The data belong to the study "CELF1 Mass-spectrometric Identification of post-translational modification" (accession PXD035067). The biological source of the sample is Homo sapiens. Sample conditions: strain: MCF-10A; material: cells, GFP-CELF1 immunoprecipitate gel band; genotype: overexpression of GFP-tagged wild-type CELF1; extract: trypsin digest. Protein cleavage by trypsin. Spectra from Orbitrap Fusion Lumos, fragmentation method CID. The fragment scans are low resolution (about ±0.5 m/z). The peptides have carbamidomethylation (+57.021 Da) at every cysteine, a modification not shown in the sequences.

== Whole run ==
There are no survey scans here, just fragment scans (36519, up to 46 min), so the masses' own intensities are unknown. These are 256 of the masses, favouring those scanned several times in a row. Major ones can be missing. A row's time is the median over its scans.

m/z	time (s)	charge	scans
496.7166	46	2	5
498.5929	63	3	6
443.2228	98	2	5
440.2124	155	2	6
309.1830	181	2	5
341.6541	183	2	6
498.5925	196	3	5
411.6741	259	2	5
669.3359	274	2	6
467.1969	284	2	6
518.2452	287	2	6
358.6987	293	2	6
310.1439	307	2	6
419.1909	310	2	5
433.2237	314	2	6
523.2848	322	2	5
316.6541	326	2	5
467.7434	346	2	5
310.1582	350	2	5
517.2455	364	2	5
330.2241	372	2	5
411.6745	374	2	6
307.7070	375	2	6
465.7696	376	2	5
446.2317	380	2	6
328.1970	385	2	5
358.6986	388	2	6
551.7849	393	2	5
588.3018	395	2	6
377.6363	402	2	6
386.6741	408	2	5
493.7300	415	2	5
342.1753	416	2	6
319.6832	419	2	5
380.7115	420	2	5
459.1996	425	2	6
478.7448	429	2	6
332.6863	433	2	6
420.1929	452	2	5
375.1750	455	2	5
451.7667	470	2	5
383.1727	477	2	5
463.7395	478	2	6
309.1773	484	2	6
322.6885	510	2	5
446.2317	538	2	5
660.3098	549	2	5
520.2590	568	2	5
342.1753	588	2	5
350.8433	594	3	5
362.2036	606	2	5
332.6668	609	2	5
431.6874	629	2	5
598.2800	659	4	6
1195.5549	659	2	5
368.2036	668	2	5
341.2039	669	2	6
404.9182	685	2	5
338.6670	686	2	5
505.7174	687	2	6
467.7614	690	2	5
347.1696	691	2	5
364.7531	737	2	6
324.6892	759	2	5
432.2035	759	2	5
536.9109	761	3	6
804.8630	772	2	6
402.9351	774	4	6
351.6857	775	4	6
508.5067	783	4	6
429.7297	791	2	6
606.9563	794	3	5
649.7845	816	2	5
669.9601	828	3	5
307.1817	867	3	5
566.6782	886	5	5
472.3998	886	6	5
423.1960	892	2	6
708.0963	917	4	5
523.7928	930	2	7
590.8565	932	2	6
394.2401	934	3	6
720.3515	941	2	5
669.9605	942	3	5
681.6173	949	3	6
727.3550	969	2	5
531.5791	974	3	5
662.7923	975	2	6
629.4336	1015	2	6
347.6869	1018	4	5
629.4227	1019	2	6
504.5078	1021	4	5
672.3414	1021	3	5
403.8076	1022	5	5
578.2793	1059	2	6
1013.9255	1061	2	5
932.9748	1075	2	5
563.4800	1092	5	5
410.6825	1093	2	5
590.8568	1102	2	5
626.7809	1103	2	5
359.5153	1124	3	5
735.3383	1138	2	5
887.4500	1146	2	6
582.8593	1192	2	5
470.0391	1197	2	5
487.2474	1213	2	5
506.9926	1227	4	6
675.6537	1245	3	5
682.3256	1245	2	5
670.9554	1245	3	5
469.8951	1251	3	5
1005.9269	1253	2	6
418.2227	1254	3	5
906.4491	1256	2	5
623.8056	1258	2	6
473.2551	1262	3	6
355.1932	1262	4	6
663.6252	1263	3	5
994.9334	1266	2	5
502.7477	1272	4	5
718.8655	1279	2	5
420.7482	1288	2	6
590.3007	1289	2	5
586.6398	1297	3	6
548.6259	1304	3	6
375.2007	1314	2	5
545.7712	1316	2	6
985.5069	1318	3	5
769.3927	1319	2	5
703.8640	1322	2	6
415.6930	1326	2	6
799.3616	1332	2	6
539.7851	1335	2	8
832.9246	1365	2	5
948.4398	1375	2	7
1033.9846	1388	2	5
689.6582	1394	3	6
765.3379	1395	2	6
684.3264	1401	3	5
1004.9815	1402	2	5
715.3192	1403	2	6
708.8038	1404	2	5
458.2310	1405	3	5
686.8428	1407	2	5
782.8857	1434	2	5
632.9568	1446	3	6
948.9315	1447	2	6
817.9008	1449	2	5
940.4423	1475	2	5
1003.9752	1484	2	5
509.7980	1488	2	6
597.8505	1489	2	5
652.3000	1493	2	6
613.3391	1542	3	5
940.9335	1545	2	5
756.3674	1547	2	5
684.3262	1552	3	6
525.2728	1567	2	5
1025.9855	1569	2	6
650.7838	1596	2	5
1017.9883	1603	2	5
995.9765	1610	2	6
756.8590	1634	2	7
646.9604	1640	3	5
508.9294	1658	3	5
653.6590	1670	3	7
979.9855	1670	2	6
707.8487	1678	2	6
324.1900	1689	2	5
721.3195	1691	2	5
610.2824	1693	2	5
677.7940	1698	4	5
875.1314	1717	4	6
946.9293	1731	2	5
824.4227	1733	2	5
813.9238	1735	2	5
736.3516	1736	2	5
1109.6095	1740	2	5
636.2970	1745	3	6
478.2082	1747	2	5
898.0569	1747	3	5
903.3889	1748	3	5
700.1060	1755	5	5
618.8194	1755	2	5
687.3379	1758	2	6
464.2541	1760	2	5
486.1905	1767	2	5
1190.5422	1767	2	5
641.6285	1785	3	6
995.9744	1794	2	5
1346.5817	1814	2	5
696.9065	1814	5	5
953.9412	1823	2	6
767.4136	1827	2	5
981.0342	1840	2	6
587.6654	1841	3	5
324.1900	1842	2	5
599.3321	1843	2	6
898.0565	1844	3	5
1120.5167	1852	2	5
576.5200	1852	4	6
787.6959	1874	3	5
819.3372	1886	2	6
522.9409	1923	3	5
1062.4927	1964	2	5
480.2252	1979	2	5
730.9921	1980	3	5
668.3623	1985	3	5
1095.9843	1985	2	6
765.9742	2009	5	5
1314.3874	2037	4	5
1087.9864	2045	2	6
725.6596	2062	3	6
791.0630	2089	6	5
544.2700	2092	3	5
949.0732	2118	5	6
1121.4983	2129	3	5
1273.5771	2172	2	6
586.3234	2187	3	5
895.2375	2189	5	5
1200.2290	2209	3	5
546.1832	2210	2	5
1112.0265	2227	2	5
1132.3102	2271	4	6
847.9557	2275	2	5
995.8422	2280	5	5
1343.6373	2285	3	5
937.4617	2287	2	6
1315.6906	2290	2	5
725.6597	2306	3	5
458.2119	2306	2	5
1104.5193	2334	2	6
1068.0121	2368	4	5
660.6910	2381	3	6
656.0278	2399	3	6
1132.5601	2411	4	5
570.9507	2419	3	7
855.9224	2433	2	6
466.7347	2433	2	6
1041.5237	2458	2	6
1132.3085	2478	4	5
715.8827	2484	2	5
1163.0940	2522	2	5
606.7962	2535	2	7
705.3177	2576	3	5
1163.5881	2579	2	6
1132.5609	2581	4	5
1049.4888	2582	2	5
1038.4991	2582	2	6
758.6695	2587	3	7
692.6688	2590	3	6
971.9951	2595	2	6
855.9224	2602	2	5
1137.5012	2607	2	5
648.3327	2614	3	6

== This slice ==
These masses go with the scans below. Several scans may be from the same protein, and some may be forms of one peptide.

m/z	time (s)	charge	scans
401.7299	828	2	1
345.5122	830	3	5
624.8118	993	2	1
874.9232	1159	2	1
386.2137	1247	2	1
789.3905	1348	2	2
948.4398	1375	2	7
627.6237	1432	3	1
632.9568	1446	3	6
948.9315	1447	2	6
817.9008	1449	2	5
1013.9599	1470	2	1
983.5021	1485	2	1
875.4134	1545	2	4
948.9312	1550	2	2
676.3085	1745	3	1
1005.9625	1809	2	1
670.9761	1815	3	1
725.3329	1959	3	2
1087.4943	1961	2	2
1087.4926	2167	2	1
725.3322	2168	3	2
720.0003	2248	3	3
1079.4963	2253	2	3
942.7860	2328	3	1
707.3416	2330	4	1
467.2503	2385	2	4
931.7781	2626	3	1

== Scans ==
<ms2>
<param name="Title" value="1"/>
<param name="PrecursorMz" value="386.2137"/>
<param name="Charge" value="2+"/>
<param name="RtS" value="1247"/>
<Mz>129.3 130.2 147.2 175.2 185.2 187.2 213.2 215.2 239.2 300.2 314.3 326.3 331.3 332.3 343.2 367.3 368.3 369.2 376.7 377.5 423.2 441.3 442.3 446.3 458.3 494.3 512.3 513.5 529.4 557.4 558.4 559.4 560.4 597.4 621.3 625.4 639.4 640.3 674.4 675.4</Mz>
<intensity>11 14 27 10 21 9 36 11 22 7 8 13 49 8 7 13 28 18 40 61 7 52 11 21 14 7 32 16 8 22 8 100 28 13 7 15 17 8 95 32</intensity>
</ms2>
Fragment assignments: 147.2 (y1 +K) | 331.3 (y3 +AI) | 446.3 (y4 +D) | 559.4 (y5 +L) | 674.4 (y6 +D) | 213.2 (b2 +PD) | 326.3 (b3 +L) | 441.3 (b4 +D) | 512.3 (b5 +A) | 625.4 (b6 +I) | 314.3 (y3-NH3) | 423.2 (b4-H2O) | 494.3 (b5-H2O) | 185.2 (a2) | 597.4 (a6) | 377.5 (p-H2O++) | 442.3 (b4 M+1) | 560.4 (y5 M+1) | 675.4 (y6 M+1)
Match: PDLDAIK
Confidence in the match: secure, 99%
Protein: CUGBP Elav-like family member 1 (CELF1, Q92879)

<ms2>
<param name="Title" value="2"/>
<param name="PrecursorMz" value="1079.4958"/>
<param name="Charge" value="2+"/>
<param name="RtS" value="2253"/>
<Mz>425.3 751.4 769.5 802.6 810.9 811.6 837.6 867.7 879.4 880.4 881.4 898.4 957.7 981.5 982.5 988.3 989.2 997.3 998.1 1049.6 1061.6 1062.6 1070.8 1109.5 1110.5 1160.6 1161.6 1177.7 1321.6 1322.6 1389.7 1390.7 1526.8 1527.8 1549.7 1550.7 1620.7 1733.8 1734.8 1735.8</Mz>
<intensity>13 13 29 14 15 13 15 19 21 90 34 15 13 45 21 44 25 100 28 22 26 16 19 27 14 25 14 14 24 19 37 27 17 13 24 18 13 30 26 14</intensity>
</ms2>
Fragment assignments: 425.3 (y3 +KMF) | 837.6 (y7) | 1049.6 (y9 +PD) | 1177.7 (y10 +Q) | 1389.7 (y12 +PD) | 1526.8 (y13 +H) | 769.5 (b7) | 981.5 (b9 +PD) | 1109.5 (b10 +Q) | 1321.6 (b12 +PD) | 1549.7 (b14 +LD) | 1620.7 (b15 +A) | 810.9 (b15++) | 1733.8 (b16 +I) | 867.7 (b16++) | 997.3 (b18++ +KM) | 1160.6 (y10-NH3) | 751.4 (b7-H2O) | 1070.8 (p-H2O++) | 982.5 (b9 M+1) | 1110.5 (b10 M+1) | 1161.6 (y10-NH3 M+1) | 1322.6 (b12 M+1) | 1390.7 (y12 M+1) | 1527.8 (y13 M+1) | 1550.7 (b14 M+1) | 1734.8 (b16 M+1)
Match: MNGTLDHPDQPDLDAIKMF
Confidence in the match: secure, 99%
Protein: CUGBP Elav-like family member 1 (CELF1, Q92879)

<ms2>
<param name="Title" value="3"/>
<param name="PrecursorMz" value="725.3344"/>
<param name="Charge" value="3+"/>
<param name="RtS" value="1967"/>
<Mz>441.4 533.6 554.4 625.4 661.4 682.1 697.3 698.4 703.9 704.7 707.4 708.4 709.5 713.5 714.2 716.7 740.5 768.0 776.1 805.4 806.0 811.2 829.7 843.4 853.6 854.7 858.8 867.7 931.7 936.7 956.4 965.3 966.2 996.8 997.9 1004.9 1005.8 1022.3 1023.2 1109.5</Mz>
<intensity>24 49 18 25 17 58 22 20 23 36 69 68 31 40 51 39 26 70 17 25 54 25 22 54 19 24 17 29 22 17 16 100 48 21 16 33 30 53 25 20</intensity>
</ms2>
Against scan 2, the neutral mass is about 16.00 Da heavier. Shared peaks include that scan's b10, b15++ and b16++. Shifted by that mass, divided by the ion's charge: that scan's b18++ to 1004.9, y3 to 441.4, y7 to 853.6.
Fragment assignments: 441.4 (y3 +KM[Oxidation]F) | 554.4 (y4 +I) | 625.4 (y5 +A) | 740.5 (y6 +D) | 853.6 (y7 +L) | 533.6 (y9++ +PD) | 829.7 (y14++) | 936.7 (y16++ +TL) | 965.3 (y17++ +G) | 1022.3 (y18++ +N) | 682.1 (y18+++) | 1109.5 (b10) | 661.4 (b12++ +PD) | 811.2 (b15++ +LDA) | 867.7 (b16++ +I) | 931.7 (b17++ +K) | 1004.9 (b18++ +M[Oxidation])
Match: MNGTLDHPDQPDLDAIKM[Oxidation]F
Confidence in the match: secure, 99%
Protein: CUGBP Elav-like family member 1 (CELF1, Q92879)

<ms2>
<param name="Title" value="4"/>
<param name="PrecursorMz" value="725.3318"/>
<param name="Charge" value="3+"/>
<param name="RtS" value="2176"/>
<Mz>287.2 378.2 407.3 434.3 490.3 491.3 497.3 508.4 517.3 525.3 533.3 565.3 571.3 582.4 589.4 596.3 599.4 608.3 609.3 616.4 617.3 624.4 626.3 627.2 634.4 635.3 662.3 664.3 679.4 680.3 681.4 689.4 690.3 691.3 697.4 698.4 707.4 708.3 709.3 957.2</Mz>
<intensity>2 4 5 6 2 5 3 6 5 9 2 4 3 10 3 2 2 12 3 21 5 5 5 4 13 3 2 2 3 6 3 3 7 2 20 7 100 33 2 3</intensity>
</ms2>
Fragment assignments: 525.3 (y9++) | 589.4 (y10++ +Q) | 957.2 (y17++) | 533.3 (b5) | 407.3 (y3-H2O) | 707.4 (y6-NH3) | 708.3 (y6-NH3 M+1)
Match: M[Oxidation]NGTLDHPDQPDLDAIKMF
Confidence in the match: uncertain, 50%
Protein: CUGBP Elav-like family member 1 (CELF1, Q92879), if the peptide is right

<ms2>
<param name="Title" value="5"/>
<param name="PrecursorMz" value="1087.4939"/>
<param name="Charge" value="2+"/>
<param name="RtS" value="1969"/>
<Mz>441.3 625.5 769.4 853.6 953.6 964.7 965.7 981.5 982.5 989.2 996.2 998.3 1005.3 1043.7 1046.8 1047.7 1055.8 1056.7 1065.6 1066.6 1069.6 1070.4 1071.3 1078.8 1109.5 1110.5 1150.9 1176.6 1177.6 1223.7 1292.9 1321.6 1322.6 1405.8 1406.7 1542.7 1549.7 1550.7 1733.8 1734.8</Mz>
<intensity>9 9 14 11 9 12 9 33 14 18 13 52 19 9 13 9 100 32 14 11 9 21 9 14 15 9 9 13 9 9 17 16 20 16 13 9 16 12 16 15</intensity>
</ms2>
The same neutral mass as scan 3, at another charge and at about the same time. Shared peaks include scan 3's b10, y3, y5 and y7.
Fragment assignments: 441.3 (y3 +KM[Oxidation]F) | 625.5 (y5 +AI) | 853.6 (y7 +LD) | 1065.6 (y9 +PD) | 1405.8 (y12 +PDQ) | 1542.7 (y13 +H) | 769.4 (b7) | 981.5 (b9 +PD) | 1109.5 (b10 +Q) | 1321.6 (b12 +PD) | 1549.7 (b14 +LD) | 1733.8 (b16 +AI) | 1176.6 (y10-NH3) | 1078.8 (p-H2O++) | 982.5 (b9 M+1) | 1066.6 (y9 M+1) | 1110.5 (b10 M+1) | 1177.6 (y10-NH3 M+1) | 1406.7 (y12 M+1) | 1550.7 (b14 M+1) | 1734.8 (b16 M+1)
Match: MNGTLDHPDQPDLDAIKM[Oxidation]F
Confidence in the match: secure, 99%
Protein: CUGBP Elav-like family member 1 (CELF1, Q92879)

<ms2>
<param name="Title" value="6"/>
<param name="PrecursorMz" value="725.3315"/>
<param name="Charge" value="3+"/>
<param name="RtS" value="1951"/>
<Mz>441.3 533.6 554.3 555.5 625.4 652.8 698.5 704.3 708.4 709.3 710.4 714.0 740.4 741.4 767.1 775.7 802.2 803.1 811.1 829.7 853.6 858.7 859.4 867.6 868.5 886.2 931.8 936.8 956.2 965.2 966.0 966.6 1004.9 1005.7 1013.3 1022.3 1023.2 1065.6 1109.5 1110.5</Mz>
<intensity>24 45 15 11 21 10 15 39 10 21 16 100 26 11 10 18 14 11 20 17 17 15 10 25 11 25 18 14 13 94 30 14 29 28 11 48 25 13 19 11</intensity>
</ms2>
The same neutral mass as scan 5, at another charge and at about the same time. Shared peaks include scan 5's b10, y3, y5, y7 and y9.
Fragment assignments: 441.3 (y3 +KM[Oxidation]F) | 554.3 (y4 +I) | 625.4 (y5 +A) | 740.4 (y6 +D) | 853.6 (y7 +L) | 1065.6 (y9 +PD) | 533.6 (y9++) | 829.7 (y14++) | 886.2 (y15++ +L) | 936.8 (y16++ +T) | 965.2 (y17++ +G) | 1022.3 (y18++ +N) | 1109.5 (b10) | 775.7 (b14++) | 811.1 (b15++ +A) | 867.6 (b16++ +I) | 931.8 (b17++ +K) | 1110.5 (b10 M+1)
Match: MNGTLDHPDQPDLDAIKM[Oxidation]F
Confidence in the match: secure, 99%
Protein: CUGBP Elav-like family member 1 (CELF1, Q92879)

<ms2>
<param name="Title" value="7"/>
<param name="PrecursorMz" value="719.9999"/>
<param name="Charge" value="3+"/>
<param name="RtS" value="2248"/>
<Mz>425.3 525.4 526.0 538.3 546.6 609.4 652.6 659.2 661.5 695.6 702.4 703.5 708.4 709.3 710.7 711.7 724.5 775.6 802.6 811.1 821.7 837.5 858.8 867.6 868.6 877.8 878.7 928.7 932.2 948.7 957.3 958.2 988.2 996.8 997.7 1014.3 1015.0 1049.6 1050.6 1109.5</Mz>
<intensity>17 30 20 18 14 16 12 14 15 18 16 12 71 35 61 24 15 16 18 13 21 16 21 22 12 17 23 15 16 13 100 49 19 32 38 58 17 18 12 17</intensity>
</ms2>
Same neutral mass as scan 2, at another charge and at about the same time. Shared peaks include that scan's b10, b15++, b16++, b18++, y3, y7 and y9.
Fragment assignments: 425.3 (y3 +KMF) | 538.3 (y4 +I) | 609.4 (y5 +A) | 724.5 (y6 +D) | 837.5 (y7 +L) | 1049.6 (y9 +PD) | 525.4 (y9++) | 695.6 (y12++ +PDQ) | 821.7 (y14++ +DH) | 877.8 (y15++ +L) | 928.7 (y16++ +T) | 957.3 (y17++ +G) | 1014.3 (y18++ +N) | 1109.5 (b10) | 661.5 (b12++ +PD) | 775.6 (b14++ +LD) | 811.1 (b15++ +A) | 867.6 (b16++ +I) | 996.8 (b18++ +KM) | 988.2 (b18-H2O++) | 1050.6 (y9 M+1)
Match: MNGTLDHPDQPDLDAIKMF
Confidence in the match: secure, 99%
Protein: CUGBP Elav-like family member 1 (CELF1, Q92879)

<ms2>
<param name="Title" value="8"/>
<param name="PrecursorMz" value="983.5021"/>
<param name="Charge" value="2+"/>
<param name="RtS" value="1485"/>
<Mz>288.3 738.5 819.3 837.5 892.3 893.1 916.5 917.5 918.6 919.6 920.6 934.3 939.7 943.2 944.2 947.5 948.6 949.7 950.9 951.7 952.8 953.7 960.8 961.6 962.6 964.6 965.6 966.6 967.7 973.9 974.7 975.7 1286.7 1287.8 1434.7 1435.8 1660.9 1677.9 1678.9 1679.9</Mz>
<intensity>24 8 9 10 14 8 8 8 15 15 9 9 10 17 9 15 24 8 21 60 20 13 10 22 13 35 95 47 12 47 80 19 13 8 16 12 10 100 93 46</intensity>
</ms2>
Fragment assignments: 288.3 (y2 +LR) | 1434.7 (b12) | 1677.9 (b14 +KD) | 916.5 (y7-NH3) | 1660.9 (b14-NH3) | 973.9 (p-H2O++) | 1435.8 (b12 M+1) | 1678.9 (b14 M+1)
Match: M[Oxidation]FVGQVPRTWSEKDLR as its M+1 isotope
Confidence in the match: uncertain, 50%
Alternative assignments: MFVGQVPRTW[Oxidation]SEKDLR as its M+1 isotope (outside chance, 5%)
These differ only in where the modification sits.
Protein: CUGBP Elav-like family member 1 (CELF1, Q92879), if the peptide is right

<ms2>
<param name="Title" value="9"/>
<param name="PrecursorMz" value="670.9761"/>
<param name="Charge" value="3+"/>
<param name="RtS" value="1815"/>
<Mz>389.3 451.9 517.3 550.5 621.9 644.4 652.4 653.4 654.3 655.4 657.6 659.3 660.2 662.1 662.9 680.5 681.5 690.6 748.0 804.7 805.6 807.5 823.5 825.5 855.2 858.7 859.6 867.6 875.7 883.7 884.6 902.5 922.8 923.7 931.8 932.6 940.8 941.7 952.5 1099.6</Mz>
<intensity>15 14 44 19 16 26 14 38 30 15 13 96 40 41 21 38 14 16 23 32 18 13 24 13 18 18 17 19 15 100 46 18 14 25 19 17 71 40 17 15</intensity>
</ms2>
Compared with scan 7, the neutral mass is about 147.07 Da lighter. The peaks in common include scan 7's b16++. Moved by the same mass, divided by the ion's charge: scan 7's y9 to 902.5 (y8 here), y9++ to 451.9 (y8++ here), y12++ to 621.9 (y11++ here), y14++ to 748.0 (y13++ here), y15++ to 804.7 (y14++ here).
Fragment assignments: 902.5 (y8) | 451.9 (y8++) | 621.9 (y11++ +PDQ) | 748.0 (y13++ +DH) | 804.7 (y14++ +L) | 855.2 (y15++ +T) | 883.7 (y16++ +G) | 940.8 (y17++ +N) | 517.3 (b5) | 867.6 (b16++) | 652.4 (b12-H2O++) | 858.7 (b16-H2O++) | 690.6 (y12++ or y6) | 931.8 (b17++ or y17-H2O++)
Match: MNGTLDHPDQPDLDAIKM
Confidence in the match: secure, 99%
Protein: CUGBP Elav-like family member 1 (CELF1, Q92879)

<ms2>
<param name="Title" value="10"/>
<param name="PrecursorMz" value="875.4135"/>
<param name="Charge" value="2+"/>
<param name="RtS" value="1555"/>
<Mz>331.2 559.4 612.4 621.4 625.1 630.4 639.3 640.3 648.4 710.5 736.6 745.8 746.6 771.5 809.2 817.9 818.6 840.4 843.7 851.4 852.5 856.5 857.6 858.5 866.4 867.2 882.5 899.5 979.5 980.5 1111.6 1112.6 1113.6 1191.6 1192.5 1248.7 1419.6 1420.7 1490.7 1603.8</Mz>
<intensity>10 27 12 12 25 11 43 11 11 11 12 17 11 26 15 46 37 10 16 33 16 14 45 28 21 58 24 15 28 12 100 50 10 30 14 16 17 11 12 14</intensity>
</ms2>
Relative to scan 1, this peptide measures about 978.40 Da heavier. Shared peaks include that scan's y3 and y5. Shifted by that mass: that scan's b2 to 1191.6 (b11 here), b4 to 1419.6 (b13 here), b5 to 1490.7 (b14 here), b6 to 1603.8 (b15 here).
Fragment assignments: 331.2 (y3 +AIK) | 559.4 (y5 +LD) | 771.5 (y7 +PD) | 899.5 (y8 +Q) | 1111.6 (y10 +PD) | 1248.7 (y11 +H) | 625.1 (y11++) | 817.9 (y15++) | 639.3 (b6) | 851.4 (b8 +PD) | 979.5 (b9 +Q) | 1191.6 (b11 +PD) | 1419.6 (b13 +LD) | 710.5 (b13++) | 1490.7 (b14 +A) | 1603.8 (b15 +I) | 882.5 (y8-NH3) | 621.4 (b6-H2O) | 866.4 (p-H2O++) | 640.3 (b6 M+1) | 852.5 (b8 M+1) | 980.5 (b9 M+1) | 1112.6 (y10 M+1) | 1192.5 (b11 M+1) | 1420.7 (b13 M+1)
Match: N[Deamidated]GTLDHPDQPDLDAIK
Confidence in the match: probable, 95%
Protein: CUGBP Elav-like family member 1 (CELF1, Q92879)

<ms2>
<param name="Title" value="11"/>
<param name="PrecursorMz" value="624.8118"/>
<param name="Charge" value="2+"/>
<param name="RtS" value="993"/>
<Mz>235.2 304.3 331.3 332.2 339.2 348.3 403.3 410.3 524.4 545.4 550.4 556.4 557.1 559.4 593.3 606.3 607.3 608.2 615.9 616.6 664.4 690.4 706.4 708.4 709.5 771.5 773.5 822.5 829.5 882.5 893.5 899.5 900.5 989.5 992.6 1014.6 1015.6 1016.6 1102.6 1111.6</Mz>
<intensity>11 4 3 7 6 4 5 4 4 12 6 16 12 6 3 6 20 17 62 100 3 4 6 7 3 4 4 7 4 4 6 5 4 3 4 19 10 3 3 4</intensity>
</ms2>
Relative to scan 1, the neutral mass is about 477.20 Da heavier. Shared peaks include scan 1's y3 and y5. Moved by the same mass: that scan's b2 to 690.4 (b6 here), b5 to 989.5 (b9 here), b6 to 1102.6 (b10 here).
Fragment assignments: 331.3 (y3 +AIK) | 559.4 (y5 +LD) | 771.5 (y7 +PD) | 899.5 (y8 +Q) | 1014.6 (y9 +D) | 1111.6 (y10 +P) | 556.4 (y10++) | 235.2 (b2 +HP) | 690.4 (b6) | 989.5 (b9 +LDA) | 1102.6 (b10 +I) | 882.5 (y8-NH3) | 332.2 (b3-H2O) | 615.9 (p-H2O++) | 1015.6 (y9 M+1)
Match: HPDQPDLDAIK
Confidence in the match: secure, 99%
Protein: CUGBP Elav-like family member 1 (CELF1, Q92879)

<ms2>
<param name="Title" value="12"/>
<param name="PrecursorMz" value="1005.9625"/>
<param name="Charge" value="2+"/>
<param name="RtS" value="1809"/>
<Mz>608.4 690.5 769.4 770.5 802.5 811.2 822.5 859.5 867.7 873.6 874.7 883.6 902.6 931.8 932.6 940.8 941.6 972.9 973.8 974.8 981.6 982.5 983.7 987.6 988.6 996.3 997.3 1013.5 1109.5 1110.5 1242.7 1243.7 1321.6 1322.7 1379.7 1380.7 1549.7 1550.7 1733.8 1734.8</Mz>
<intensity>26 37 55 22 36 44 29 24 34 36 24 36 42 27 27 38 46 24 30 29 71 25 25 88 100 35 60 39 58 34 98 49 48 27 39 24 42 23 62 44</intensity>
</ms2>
Same neutral mass as scan 9, at another charge and at about the same time. Shared peaks include that scan's b16++, y8, y16++ and y17++.
Fragment assignments: 690.5 (y6) | 902.6 (y8 +PD) | 1242.7 (y11 +PDQ) | 1379.7 (y12 +H) | 883.6 (y16++) | 940.8 (y17++ +N) | 769.4 (b7) | 981.6 (b9 +PD) | 1109.5 (b10 +Q) | 1321.6 (b12 +PD) | 1549.7 (b14 +LD) | 811.2 (b15++ +A) | 1733.8 (b16 +I) | 867.7 (b16++) | 931.8 (b17++ or y17-H2O++) | 997.3 (p-H2O++) | 770.5 (b7 M+1) | 982.5 (b9 M+1) | 1110.5 (b10 M+1) | 1243.7 (y11 M+1) | 1322.7 (b12 M+1) | 1380.7 (y12 M+1) | 1550.7 (b14 M+1) | 1734.8 (b16 M+1)
Match: MNGTLDHPDQPDLDAIKM
Confidence in the match: secure, 99%
Protein: CUGBP Elav-like family member 1 (CELF1, Q92879)

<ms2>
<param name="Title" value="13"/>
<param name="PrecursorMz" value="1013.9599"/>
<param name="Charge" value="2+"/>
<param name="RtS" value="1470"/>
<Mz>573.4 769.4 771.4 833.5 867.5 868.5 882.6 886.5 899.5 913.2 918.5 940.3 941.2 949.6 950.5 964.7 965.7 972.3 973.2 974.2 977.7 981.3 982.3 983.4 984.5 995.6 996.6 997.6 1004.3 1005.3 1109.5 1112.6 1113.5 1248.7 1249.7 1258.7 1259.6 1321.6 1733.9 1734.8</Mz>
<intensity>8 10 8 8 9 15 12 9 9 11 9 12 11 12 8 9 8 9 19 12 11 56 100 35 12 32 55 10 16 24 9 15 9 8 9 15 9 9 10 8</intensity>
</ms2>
Fragment assignments: 918.5 (y8) | 1258.7 (y11 +PDQ) | 769.4 (b7) | 981.3 (b9 +PD) | 1109.5 (b10 +Q) | 1321.6 (b12 +PD) | 1733.9 (b16) | 867.5 (b16++) | 882.6 (y16-H2O++) | 1005.3 (p-H2O++) | 1259.6 (y11 M+1) | 1734.8 (b16 M+1)
Match: MNGTLDHPDQPDLDAIKM[Oxidation]
Confidence in the match: outside chance, 35%
Protein: CUGBP Elav-like family member 1 (CELF1, Q92879), if the peptide is right

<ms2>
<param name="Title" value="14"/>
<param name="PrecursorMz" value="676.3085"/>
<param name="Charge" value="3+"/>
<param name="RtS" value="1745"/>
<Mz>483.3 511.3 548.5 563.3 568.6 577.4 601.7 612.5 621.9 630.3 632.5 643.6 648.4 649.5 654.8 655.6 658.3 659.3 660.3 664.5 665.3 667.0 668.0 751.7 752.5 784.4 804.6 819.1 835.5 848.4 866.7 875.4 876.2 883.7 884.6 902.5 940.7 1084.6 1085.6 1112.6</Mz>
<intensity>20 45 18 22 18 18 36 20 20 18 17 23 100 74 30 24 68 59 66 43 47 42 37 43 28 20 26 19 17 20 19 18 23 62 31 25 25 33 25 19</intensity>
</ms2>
Compared with scan 12, this peptide measures about 15.99 Da heavier. The peaks in common include that scan's y8, y16++ and y17++. Moved by the same mass, divided by the ion's charge: scan 12's b15++ to 819.1, b16++ to 875.4.
Fragment assignments: 577.4 (y5) | 902.5 (y8 +PDL) | 621.9 (y11++ +PDQ) | 804.6 (y14++ +LDH) | 883.7 (y16++ +GT) | 940.7 (y17++ +N) | 648.4 (b6) | 563.3 (b10++) | 819.1 (b15++) | 875.4 (b16++ +I) | 630.3 (b6-H2O)
Match: M[Oxidation]NGTLDHPDQPDLDAIKM
Confidence in the match: secure, 99%
Protein: CUGBP Elav-like family member 1 (CELF1, Q92879)

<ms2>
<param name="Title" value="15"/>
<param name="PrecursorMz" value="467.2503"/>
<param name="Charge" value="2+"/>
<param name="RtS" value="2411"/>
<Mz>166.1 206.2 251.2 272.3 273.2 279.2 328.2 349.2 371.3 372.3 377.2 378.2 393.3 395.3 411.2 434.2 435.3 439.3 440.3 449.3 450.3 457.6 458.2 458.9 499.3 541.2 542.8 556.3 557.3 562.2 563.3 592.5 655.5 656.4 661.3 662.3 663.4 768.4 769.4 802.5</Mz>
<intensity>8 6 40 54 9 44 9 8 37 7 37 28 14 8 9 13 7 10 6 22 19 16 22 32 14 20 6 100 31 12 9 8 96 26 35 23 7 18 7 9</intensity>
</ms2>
Fragment assignments: 272.3 (y2 +PR) | 371.3 (y3 +V) | 499.3 (y4 +Q) | 556.3 (y5 +G) | 655.5 (y6 +V) | 328.2 (y6++) | 802.5 (y7 +F) | 279.2 (b2 +MF) | 378.2 (b3 +V) | 435.3 (b4 +G) | 251.2 (a2) | 458.2 (p-H2O++) | 372.3 (y3 M+1) | 557.3 (y5 M+1) | 656.4 (y6 M+1)
Match: MFVGQVPR
Confidence in the match: secure, 99%
Protein: CUGBP Elav-like family member 1 (CELF1, Q92879)

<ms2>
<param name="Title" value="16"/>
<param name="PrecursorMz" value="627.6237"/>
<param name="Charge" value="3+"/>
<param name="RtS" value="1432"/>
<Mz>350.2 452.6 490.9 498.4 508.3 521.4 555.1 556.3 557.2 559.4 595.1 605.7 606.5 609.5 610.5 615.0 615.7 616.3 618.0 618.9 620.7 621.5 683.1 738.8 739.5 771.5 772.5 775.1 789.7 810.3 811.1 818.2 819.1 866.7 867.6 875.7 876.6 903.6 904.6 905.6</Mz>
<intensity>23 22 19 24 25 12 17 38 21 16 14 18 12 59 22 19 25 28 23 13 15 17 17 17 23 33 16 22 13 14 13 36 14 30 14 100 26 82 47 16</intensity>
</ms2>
Compared with scan 10, this peptide measures about 131.04 Da heavier. Recurring here: scan 10's y5, y7 and y15++.
Fragment assignments: 559.4 (y5) | 771.5 (y7 +PD) | 556.3 (y10++ +PDQ) | 738.8 (y13++ +LDH) | 789.7 (y14++ +T) | 818.2 (y15++ +G) | 875.7 (y16++ +N[Deamidated]) | 772.5 (y7 M+1)
Match: MN[Deamidated]GTLDHPDQPDLDAIK
Confidence in the match: probable, 95%
Protein: CUGBP Elav-like family member 1 (CELF1, Q92879)

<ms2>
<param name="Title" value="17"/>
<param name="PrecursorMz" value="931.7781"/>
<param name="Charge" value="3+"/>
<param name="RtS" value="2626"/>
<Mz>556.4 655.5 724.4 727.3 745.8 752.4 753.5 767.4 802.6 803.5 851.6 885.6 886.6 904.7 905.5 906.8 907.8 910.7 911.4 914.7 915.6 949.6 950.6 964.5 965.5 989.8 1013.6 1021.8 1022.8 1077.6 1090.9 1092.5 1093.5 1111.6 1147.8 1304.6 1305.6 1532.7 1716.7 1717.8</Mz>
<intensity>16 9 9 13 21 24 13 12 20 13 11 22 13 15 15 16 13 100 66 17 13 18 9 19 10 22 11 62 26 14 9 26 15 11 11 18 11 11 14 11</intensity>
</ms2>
Fragment assignments: 556.4 (y5) | 655.5 (y6 +V) | 949.6 (y8 +M[Oxidation]F) | 1077.6 (y9 +K) | 745.8 (y13++) | 851.6 (y15++ +PD) | 1021.8 (y18++ +PDQ) | 727.3 (y19+++ +H) | 1147.8 (y20++ +D) | 752.4 (b7) | 1092.5 (b10 +PDQ) | 1304.6 (b12 +PD) | 1532.7 (b14 +LD) | 1716.7 (b16 +AI) | 724.4 (a7) | 802.6 (y7 or b15++) | 753.5 (b7 M+1) | 950.6 (y8 M+1) | 1093.5 (b10 M+1) | 1305.6 (b12 M+1) | 1717.8 (b16 M+1)
Match: MN[Ammonia-loss]GTLDHPDQPDLDAIKM[Oxidation]FVGQVPR
Confidence in the match: outside chance, 35%
Protein: CUGBP Elav-like family member 1 (CELF1, Q92879), if the peptide is right

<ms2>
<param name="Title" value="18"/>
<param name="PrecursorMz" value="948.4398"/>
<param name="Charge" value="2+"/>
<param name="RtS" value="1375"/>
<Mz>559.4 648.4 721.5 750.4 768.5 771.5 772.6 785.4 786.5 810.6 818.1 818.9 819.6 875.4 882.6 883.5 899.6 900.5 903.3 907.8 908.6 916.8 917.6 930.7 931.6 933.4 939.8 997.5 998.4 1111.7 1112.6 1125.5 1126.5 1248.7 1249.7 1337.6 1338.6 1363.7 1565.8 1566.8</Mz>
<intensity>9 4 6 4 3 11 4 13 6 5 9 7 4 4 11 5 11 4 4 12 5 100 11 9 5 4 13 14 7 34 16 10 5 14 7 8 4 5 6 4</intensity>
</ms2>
Against scan 14, the neutral mass is about 131.04 Da lighter. Recurring here: that scan's b6. Shifted by that mass, divided by the ion's charge: that scan's y8 to 771.5 (y7 here), y16++ to 818.1 (y15++ here).
Fragment assignments: 559.4 (y5) | 771.5 (y7 +PD) | 899.6 (y8 +Q) | 1111.7 (y10 +PD) | 1248.7 (y11 +H) | 1363.7 (y12 +D) | 818.1 (y15++ +GTL) | 648.4 (b6) | 785.4 (b7 +H) | 997.5 (b9 +PD) | 1125.5 (b10 +Q) | 1337.6 (b12 +PD) | 1565.8 (b14 +LD) | 768.5 (b7-NH3) | 882.6 (b8 or y8-NH3) | 939.8 (p-H2O++) | 772.6 (y7 M+1) | 786.5 (b7 M+1) | 900.5 (y8 M+1) | 998.4 (b9 M+1) | 1112.6 (y10 M+1) | 1126.5 (b10 M+1) | 1249.7 (y11 M+1) | 1338.6 (b12 M+1) | 1566.8 (b14 M+1)
Match: M[Oxidation]NGTLDHPDQPDLDAIK
Confidence in the match: secure, 99%
Protein: CUGBP Elav-like family member 1 (CELF1, Q92879)

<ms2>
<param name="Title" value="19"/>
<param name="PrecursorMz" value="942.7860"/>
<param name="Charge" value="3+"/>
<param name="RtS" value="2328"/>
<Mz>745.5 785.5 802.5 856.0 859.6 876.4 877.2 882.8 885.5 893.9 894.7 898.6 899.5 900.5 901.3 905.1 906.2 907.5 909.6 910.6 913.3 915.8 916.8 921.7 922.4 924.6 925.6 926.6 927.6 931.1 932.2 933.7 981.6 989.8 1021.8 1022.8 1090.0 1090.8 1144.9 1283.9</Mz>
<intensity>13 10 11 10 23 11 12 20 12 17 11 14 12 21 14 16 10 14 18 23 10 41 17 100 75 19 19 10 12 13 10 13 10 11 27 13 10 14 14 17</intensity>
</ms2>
Fragment assignments: 802.5 (y7) | 745.5 (y13++) | 915.8 (y16++ +QPD) | 1021.8 (y18++ +PD) | 1090.0 (y19++ +H) | 785.5 (b7 or y7-NH3)
Match: M[Oxidation]NGTLDHPDQPDLDAIKM[Oxidation]FVGQVPR
Confidence in the match: probable, 90%
Protein: CUGBP Elav-like family member 1 (CELF1, Q92879)

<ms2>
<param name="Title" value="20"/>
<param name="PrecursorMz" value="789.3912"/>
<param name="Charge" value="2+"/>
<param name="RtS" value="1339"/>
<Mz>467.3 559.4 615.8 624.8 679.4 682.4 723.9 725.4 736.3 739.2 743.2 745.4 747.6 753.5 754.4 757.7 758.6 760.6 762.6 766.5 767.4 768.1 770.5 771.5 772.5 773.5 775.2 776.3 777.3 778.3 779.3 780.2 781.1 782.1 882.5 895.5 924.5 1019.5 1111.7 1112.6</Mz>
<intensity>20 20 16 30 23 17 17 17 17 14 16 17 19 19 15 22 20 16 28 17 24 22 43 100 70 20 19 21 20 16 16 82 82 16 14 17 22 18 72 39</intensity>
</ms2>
Relative to scan 11, this peptide measures about 329.16 Da heavier. Shared peaks include scan 11's y5, y7 and y10. Moved by the same mass: that scan's b6 to 1019.5 (b9 here).
Fragment assignments: 559.4 (y5) | 771.5 (y7 +PD) | 1111.7 (y10 +PDQ) | 682.4 (y12++ +DH) | 739.2 (y13++ +L) | 467.3 (b4) | 679.4 (b6 +PD) | 1019.5 (b9 +QPD) | 882.5 (y8-NH3) | 780.2 (p-H2O++) | 1112.6 (y10 M+1)
Match: TLDHPDQPDLDAIK
Confidence in the match: secure, 99%
Protein: CUGBP Elav-like family member 1 (CELF1, Q92879)

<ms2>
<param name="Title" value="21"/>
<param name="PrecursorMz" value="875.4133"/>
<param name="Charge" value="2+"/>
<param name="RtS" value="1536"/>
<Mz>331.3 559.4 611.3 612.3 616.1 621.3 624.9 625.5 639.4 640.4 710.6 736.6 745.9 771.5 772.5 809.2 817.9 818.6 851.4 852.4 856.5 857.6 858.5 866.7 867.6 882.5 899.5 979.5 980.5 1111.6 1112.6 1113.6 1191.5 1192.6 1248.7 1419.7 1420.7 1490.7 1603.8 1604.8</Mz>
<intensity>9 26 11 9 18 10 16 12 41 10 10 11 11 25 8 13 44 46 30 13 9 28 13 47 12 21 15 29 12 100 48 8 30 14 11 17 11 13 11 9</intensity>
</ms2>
The same precursor as scan 10 and at about the same time. The peaks in common include that scan's y3, y5, y7, y8, y10, y11, y11++ and y15++.
Fragment assignments: 331.3 (y3 +AIK) | 559.4 (y5 +LD) | 771.5 (y7 +PD) | 899.5 (y8 +Q) | 1111.6 (y10 +PD) | 1248.7 (y11 +H) | 624.9 (y11++) | 817.9 (y15++) | 639.4 (b6) | 851.4 (b8 +PD) | 979.5 (b9 +Q) | 1191.5 (b11 +PD) | 1419.7 (b13 +LD) | 710.6 (b13++) | 1490.7 (b14 +A) | 745.9 (b14++) | 1603.8 (b15 +I) | 882.5 (y8-NH3) | 616.1 (y11-H2O++) | 809.2 (y15-H2O++) | 621.3 (b6-H2O) | 611.3 (a6) | 866.7 (p-H2O++) | 640.4 (b6 M+1) | 772.5 (y7 M+1) | 852.4 (b8 M+1) | 980.5 (b9 M+1) | 1112.6 (y10 M+1) | 1192.6 (b11 M+1) | 1420.7 (b13 M+1) | 1604.8 (b15 M+1)
Match: N[Deamidated]GTLDHPDQPDLDAIK
Confidence in the match: secure, 98%
Protein: CUGBP Elav-like family member 1 (CELF1, Q92879)

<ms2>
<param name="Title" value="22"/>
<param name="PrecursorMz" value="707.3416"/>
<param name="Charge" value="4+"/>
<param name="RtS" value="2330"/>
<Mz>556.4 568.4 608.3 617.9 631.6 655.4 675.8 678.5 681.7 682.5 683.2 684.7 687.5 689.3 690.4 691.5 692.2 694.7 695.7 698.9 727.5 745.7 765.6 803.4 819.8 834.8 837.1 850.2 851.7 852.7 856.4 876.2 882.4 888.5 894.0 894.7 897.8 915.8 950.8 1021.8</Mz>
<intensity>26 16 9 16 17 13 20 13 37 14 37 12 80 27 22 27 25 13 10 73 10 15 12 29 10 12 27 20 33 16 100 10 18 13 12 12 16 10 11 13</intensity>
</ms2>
The same neutral mass as scan 19, in a different charge state and at about the same time. The peaks in common include scan 19's y13++, y16++ and y18++.
Fragment assignments: 556.4 (y5) | 655.4 (y6 +V) | 745.7 (y13++) | 851.7 (y15++ +PD) | 915.8 (y16++ +Q) | 1021.8 (y18++ +PD) | 681.7 (y18+++) | 882.4 (b8) | 803.4 (y14++ or y21+++)
Match: M[Oxidation]NGTLDHPDQPDLDAIKM[Oxidation]FVGQVPR
Confidence in the match: secure, 98%
Protein: CUGBP Elav-like family member 1 (CELF1, Q92879)

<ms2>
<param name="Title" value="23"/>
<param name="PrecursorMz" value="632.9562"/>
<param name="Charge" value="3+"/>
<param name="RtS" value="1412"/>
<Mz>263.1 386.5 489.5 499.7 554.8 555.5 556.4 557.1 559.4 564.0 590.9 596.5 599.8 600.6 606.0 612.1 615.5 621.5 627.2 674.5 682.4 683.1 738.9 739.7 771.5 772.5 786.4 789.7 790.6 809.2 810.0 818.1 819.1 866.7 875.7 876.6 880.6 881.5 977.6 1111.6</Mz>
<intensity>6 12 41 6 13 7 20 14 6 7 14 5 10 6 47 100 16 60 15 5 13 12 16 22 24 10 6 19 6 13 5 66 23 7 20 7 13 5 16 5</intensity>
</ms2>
Compared with scan 18, this peptide measures about 0.98 Da heavier. The peaks in common include that scan's y5, y7, y10 and y15++.
Fragment assignments: 559.4 (y5) | 674.5 (y6 +D) | 771.5 (y7 +P) | 386.5 (y7++) | 1111.6 (y10 +PDQ) | 556.4 (y10++) | 682.4 (y12++ +DH) | 738.9 (y13++ +L) | 789.7 (y14++ +T) | 818.1 (y15++ +G) | 263.1 (b2 +M[Oxidation]N[Deamidated]) | 786.4 (b7) | 499.7 (b9++ +PD) | 564.0 (b10++ +Q) | 612.1 (b11++ +P) | 809.2 (y15-H2O++) | 554.8 (b10-H2O++) | 875.7 (y16++ or b16++) | 627.2 (p-H2O+++) | 772.5 (y7 M+1)
Match: M[Oxidation]N[Deamidated]GTLDHPDQPDLDAIK
Confidence in the match: secure, 98%
Protein: CUGBP Elav-like family member 1 (CELF1, Q92879)

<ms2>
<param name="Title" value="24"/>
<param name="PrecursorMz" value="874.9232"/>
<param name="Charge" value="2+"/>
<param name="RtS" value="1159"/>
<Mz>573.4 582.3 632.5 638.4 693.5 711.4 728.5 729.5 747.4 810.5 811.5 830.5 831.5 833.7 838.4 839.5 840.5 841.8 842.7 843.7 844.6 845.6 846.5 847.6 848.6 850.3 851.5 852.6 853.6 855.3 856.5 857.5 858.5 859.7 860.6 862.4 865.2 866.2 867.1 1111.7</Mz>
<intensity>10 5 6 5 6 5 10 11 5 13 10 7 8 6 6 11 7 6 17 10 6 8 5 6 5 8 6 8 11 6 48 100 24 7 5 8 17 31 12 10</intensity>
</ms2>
Compared with scan 20, the neutral mass is about 171.06 Da heavier. The peaks in common include that scan's y10. Shifted by that mass: scan 20's b4 to 638.4 (b6 here), b6 to 850.3 (b8 here).
Fragment assignments: 1111.7 (y10) | 638.4 (b6) | 850.3 (b8 +PD) | 866.2 (p-H2O++)
Match: NGTLDHPDQPDLDAIK
Confidence in the match: uncertain, 60%
Protein: CUGBP Elav-like family member 1 (CELF1, Q92879), if the peptide is right

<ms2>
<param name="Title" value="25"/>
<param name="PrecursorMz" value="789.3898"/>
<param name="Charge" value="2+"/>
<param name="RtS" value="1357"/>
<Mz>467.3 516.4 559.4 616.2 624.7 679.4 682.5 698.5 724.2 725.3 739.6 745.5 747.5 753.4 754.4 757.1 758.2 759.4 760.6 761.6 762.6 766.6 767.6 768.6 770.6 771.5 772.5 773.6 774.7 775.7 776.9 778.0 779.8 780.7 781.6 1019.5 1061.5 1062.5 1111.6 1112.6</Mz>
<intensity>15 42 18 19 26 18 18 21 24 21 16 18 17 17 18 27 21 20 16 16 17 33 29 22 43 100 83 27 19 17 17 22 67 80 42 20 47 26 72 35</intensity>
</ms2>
Same precursor as scan 20 and at about the same time. Shared peaks include that scan's b4, b6, b9, y5, y7, y10 and y12++.
Fragment assignments: 559.4 (y5) | 771.5 (y7 +PD) | 1111.6 (y10 +PDQ) | 682.5 (y12++ +DH) | 467.3 (b4) | 679.4 (b6 +PD) | 1019.5 (b9 +QPD) | 754.4 (y7-NH3) | 780.7 (p-H2O++) | 1112.6 (y10 M+1)
Match: TLDHPDQPDLDAIK
Confidence in the match: favoured, 80%
Protein: CUGBP Elav-like family member 1 (CELF1, Q92879), if the peptide is right

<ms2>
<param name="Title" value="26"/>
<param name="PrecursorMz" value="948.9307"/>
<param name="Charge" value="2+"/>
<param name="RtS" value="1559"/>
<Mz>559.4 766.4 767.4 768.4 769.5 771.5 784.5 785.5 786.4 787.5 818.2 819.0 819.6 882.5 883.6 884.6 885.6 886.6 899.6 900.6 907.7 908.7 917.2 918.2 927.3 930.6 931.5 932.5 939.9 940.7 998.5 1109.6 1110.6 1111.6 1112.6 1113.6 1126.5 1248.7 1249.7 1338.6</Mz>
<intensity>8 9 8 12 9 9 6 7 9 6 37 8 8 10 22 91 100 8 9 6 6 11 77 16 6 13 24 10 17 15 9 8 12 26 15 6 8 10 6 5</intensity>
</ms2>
Same neutral mass as scan 23, in a different charge state, but 2 min later. The peaks in common include that scan's b7, y5, y7, y10 and y15++.
Fragment assignments: 559.4 (y5) | 771.5 (y7 +PD) | 899.6 (y8 +Q) | 1111.6 (y10 +PD) | 1248.7 (y11 +H) | 818.2 (y15++) | 786.4 (b7) | 998.5 (b9 +PD) | 1126.5 (b10 +Q) | 1338.6 (b12 +PD) | 819.6 (b15++ +LDA) | 882.5 (y8-NH3) | 768.4 (b7-H2O) | 1109.6 (b10-NH3) | 939.9 (p-H2O++) | 787.5 (b7 M+1) | 900.6 (y8 M+1) | 1112.6 (y10 M+1) | 1249.7 (y11 M+1)
Match: M[Oxidation]N[Deamidated]GTLDHPDQPDLDAIK
Confidence in the match: probable, 90%
Protein: CUGBP Elav-like family member 1 (CELF1, Q92879)

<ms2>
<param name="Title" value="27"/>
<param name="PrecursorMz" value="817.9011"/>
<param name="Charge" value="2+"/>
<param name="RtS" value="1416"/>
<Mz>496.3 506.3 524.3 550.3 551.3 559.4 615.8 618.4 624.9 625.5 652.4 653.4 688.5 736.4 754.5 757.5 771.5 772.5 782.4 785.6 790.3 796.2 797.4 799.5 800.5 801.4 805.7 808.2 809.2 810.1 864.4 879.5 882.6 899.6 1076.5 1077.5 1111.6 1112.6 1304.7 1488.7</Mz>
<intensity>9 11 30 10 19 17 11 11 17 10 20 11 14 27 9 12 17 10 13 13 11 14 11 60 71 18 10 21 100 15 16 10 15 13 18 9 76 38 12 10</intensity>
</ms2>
Against scan 20, this peptide measures about 57.02 Da heavier. The peaks in common include scan 20's y5, y7 and y10. Moved by the same mass: scan 20's b4 to 524.3 (b5 here), b6 to 736.4 (b7 here), b9 to 1076.5 (b10 here).
Fragment assignments: 559.4 (y5) | 771.5 (y7 +PD) | 899.6 (y8 +Q) | 1111.6 (y10 +PD) | 624.9 (y11++ +H) | 524.3 (b5) | 736.4 (b7 +PD) | 864.4 (b8 +Q) | 1076.5 (b10 +PD) | 1304.7 (b12 +LD) | 688.5 (b13++ +A) | 1488.7 (b14 +I) | 754.5 (y7-NH3) | 882.6 (y8-NH3) | 506.3 (b5-H2O) | 496.3 (a5) | 809.2 (p-H2O++) | 772.5 (y7 M+1) | 1077.5 (b10 M+1) | 1112.6 (y10 M+1)
Match: GTLDHPDQPDLDAIK
Confidence in the match: secure, 99%
Protein: CUGBP Elav-like family member 1 (CELF1, Q92879)

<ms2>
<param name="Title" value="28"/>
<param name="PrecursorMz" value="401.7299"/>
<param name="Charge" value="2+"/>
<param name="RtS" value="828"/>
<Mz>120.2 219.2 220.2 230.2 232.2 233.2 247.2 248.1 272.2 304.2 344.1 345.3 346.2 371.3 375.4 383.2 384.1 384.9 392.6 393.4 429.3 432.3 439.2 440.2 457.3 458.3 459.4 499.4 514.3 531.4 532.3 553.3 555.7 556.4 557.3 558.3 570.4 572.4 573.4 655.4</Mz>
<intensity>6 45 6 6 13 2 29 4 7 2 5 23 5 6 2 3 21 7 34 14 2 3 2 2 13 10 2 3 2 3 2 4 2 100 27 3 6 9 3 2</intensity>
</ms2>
Against scan 15, the neutral mass is about 131.04 Da lighter. Recurring here: that scan's y2, y3, y4 and y5. Shifted by that mass: scan 15's b3 to 247.2 (b2 here), b4 to 304.2 (b3 here).
Fragment assignments: 272.2 (y2 +PR) | 371.3 (y3 +V) | 499.4 (y4 +Q) | 556.4 (y5 +G) | 247.2 (b2 +FV) | 304.2 (b3 +G) | 432.3 (b4 +Q) | 531.4 (b5 +V) | 230.2 (b2-NH3) | 514.3 (b5-NH3) | 219.2 (a2) | 392.6 (p-H2O++) | 557.3 (y5 M+1)
Match: FVGQVPR
Confidence in the match: secure, 99%
Protein: CUGBP Elav-like family member 1 (CELF1, Q92879)

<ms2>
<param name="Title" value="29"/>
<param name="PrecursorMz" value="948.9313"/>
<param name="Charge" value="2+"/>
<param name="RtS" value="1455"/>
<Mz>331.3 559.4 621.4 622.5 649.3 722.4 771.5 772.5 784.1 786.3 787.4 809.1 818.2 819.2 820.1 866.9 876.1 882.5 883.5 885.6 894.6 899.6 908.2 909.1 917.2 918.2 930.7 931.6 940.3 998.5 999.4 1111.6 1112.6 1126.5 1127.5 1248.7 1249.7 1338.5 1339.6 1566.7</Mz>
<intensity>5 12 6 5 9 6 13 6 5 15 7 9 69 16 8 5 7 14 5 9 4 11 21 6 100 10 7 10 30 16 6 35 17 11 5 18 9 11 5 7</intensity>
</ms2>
The same precursor as scan 26, but 2 min earlier. Recurring here: scan 26's b10, b12, y5, y7, y8, y10, y11 and y15++.
Fragment assignments: 331.3 (y3 +AIK) | 559.4 (y5 +LD) | 771.5 (y7 +PD) | 899.6 (y8 +Q) | 1111.6 (y10 +PD) | 1248.7 (y11 +H) | 818.2 (y15++) | 649.3 (b6) | 786.3 (b7 +H) | 998.5 (b9 +PD) | 1126.5 (b10 +Q) | 1338.5 (b12 +PD) | 1566.7 (b14 +LD) | 784.1 (b14++) | 882.5 (y8-NH3) | 809.1 (y15-H2O++) | 621.4 (a6) | 940.3 (p-H2O++) | 772.5 (y7 M+1) | 787.4 (b7 M+1) | 999.4 (b9 M+1) | 1112.6 (y10 M+1) | 1127.5 (b10 M+1) | 1249.7 (y11 M+1) | 1339.6 (b12 M+1)
Match: M[Oxidation]N[Deamidated]GTLDHPDQPDLDAIK
Confidence in the match: probable, 95%
Protein: CUGBP Elav-like family member 1 (CELF1, Q92879)

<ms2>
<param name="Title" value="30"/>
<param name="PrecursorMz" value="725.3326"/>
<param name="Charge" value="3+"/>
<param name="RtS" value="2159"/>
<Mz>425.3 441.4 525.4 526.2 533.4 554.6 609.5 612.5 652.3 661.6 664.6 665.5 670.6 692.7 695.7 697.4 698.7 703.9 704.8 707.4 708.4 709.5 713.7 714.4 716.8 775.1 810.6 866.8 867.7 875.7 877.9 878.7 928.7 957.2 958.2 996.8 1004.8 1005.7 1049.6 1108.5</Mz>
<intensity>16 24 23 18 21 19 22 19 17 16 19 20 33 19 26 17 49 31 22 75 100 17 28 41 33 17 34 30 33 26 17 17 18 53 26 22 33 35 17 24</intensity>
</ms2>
Against scan 7, this peptide measures about 16.00 Da heavier. Shared peaks include scan 7's y3, y5, y9, y9++, y12++, y15++, y16++ and y17++. Moved by the same mass, divided by the ion's charge: that scan's b16++ to 875.7, b18++ to 1004.8.
Fragment assignments: 425.3 (y3 +KMF) | 609.5 (y5 +AI) | 1049.6 (y9) | 525.4 (y9++) | 695.7 (y12++ +PDQ) | 877.9 (y15++ +LDH) | 928.7 (y16++ +T) | 957.2 (y17++ +G) | 533.4 (b5) | 875.7 (b16++) | 1004.8 (b18++ +KM)
Match: M[Oxidation]NGTLDHPDQPDLDAIKMF
Confidence in the match: secure, 99%
Protein: CUGBP Elav-like family member 1 (CELF1, Q92879)

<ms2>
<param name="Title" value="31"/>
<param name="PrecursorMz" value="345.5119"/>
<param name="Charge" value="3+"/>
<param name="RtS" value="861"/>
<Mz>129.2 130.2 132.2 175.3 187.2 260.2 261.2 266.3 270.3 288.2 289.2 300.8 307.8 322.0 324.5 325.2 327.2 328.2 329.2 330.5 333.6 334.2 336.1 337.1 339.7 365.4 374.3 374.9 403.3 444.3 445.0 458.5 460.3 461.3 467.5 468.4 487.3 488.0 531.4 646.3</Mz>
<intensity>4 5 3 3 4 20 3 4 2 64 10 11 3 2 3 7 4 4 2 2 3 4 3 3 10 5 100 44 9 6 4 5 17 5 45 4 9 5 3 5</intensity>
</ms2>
Fragment assignments: 175.3 (y1 +R) | 288.2 (y2 +L) | 403.3 (y3 +D) | 531.4 (y4 +K) | 266.3 (y4++) | 467.5 (y7++ +WSE) | 260.2 (a2) | 374.3 (y6++ or b6++) | 339.7 (p-H2O+++)
Match: TWSEKDLR
Confidence in the match: secure, 99%
Protein: CUGBP Elav-like family member 1 (CELF1, Q92879)

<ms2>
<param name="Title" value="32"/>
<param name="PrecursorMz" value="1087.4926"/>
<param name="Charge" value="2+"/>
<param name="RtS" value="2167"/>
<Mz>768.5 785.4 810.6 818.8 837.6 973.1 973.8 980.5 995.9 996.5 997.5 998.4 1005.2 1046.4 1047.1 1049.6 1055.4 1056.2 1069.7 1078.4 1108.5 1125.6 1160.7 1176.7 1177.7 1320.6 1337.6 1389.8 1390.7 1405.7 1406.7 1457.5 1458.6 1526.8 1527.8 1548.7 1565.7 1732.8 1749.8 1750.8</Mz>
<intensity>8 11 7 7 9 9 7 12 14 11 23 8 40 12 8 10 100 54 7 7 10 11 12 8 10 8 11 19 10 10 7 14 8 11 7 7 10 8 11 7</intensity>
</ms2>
Fragment assignments: nothing assigned
Match: not identified

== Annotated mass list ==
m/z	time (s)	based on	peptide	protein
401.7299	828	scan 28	FVGQVPR	CELF1
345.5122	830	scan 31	TWSEKDLR	CELF1
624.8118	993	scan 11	HPDQPDLDAIK	CELF1
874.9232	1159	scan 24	NGTLDHPDQPDLDAIK (uncertain)	CELF1, if the peptide is right
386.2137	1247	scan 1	PDLDAIK	CELF1
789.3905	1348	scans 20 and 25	TLDHPDQPDLDAIK	CELF1
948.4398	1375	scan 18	M[Oxidation]NGTLDHPDQPDLDAIK	CELF1
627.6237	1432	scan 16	MN[Deamidated]GTLDHPDQPDLDAIK	CELF1
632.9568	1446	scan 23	M[Oxidation]N[Deamidated]GTLDHPDQPDLDAIK	CELF1
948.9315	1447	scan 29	M[Oxidation]N[Deamidated]GTLDHPDQPDLDAIK	CELF1
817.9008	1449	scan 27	GTLDHPDQPDLDAIK	CELF1
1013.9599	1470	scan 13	MNGTLDHPDQPDLDAIKM[Oxidation] (only a guess)	CELF1, if the peptide is right
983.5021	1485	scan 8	M[Oxidation]FVGQVPRTWSEKDLR as its M+1 isotope (uncertain)	CELF1, if the peptide is right
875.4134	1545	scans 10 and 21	N[Deamidated]GTLDHPDQPDLDAIK	CELF1
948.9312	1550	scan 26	M[Oxidation]N[Deamidated]GTLDHPDQPDLDAIK	CELF1
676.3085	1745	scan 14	M[Oxidation]NGTLDHPDQPDLDAIKM	CELF1
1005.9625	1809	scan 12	MNGTLDHPDQPDLDAIKM	CELF1
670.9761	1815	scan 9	MNGTLDHPDQPDLDAIKM	CELF1
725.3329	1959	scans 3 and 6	MNGTLDHPDQPDLDAIKM[Oxidation]F	CELF1
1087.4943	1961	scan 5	MNGTLDHPDQPDLDAIKM[Oxidation]F	CELF1
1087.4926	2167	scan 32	unknown	-
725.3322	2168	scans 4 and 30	M[Oxidation]NGTLDHPDQPDLDAIKMF	CELF1
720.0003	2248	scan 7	MNGTLDHPDQPDLDAIKMF	CELF1
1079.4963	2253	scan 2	MNGTLDHPDQPDLDAIKMF	CELF1
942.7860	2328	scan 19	M[Oxidation]NGTLDHPDQPDLDAIKM[Oxidation]FVGQVPR	CELF1
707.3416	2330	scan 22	M[Oxidation]NGTLDHPDQPDLDAIKM[Oxidation]FVGQVPR	CELF1
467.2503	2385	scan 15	MFVGQVPR	CELF1
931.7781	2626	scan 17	MN[Ammonia-loss]GTLDHPDQPDLDAIKM[Oxidation]FVGQVPR (only a guess)	CELF1, if the peptide is right

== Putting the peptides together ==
- Scans 1, 2, 3, 5, 6, 7, 9, 10, 11, 12, 14, 15, 16, 18, 19, 20, 21, 22, 23, 26, 27, 28, 29, 30 and 31: 12 peptides of CUGBP Elav-like family member 1 (CELF1, Q92879). These scans cover residues 1-33 of its 486 residues. Scans 4, 8, 13, 17, 24 and 25 may belong here too.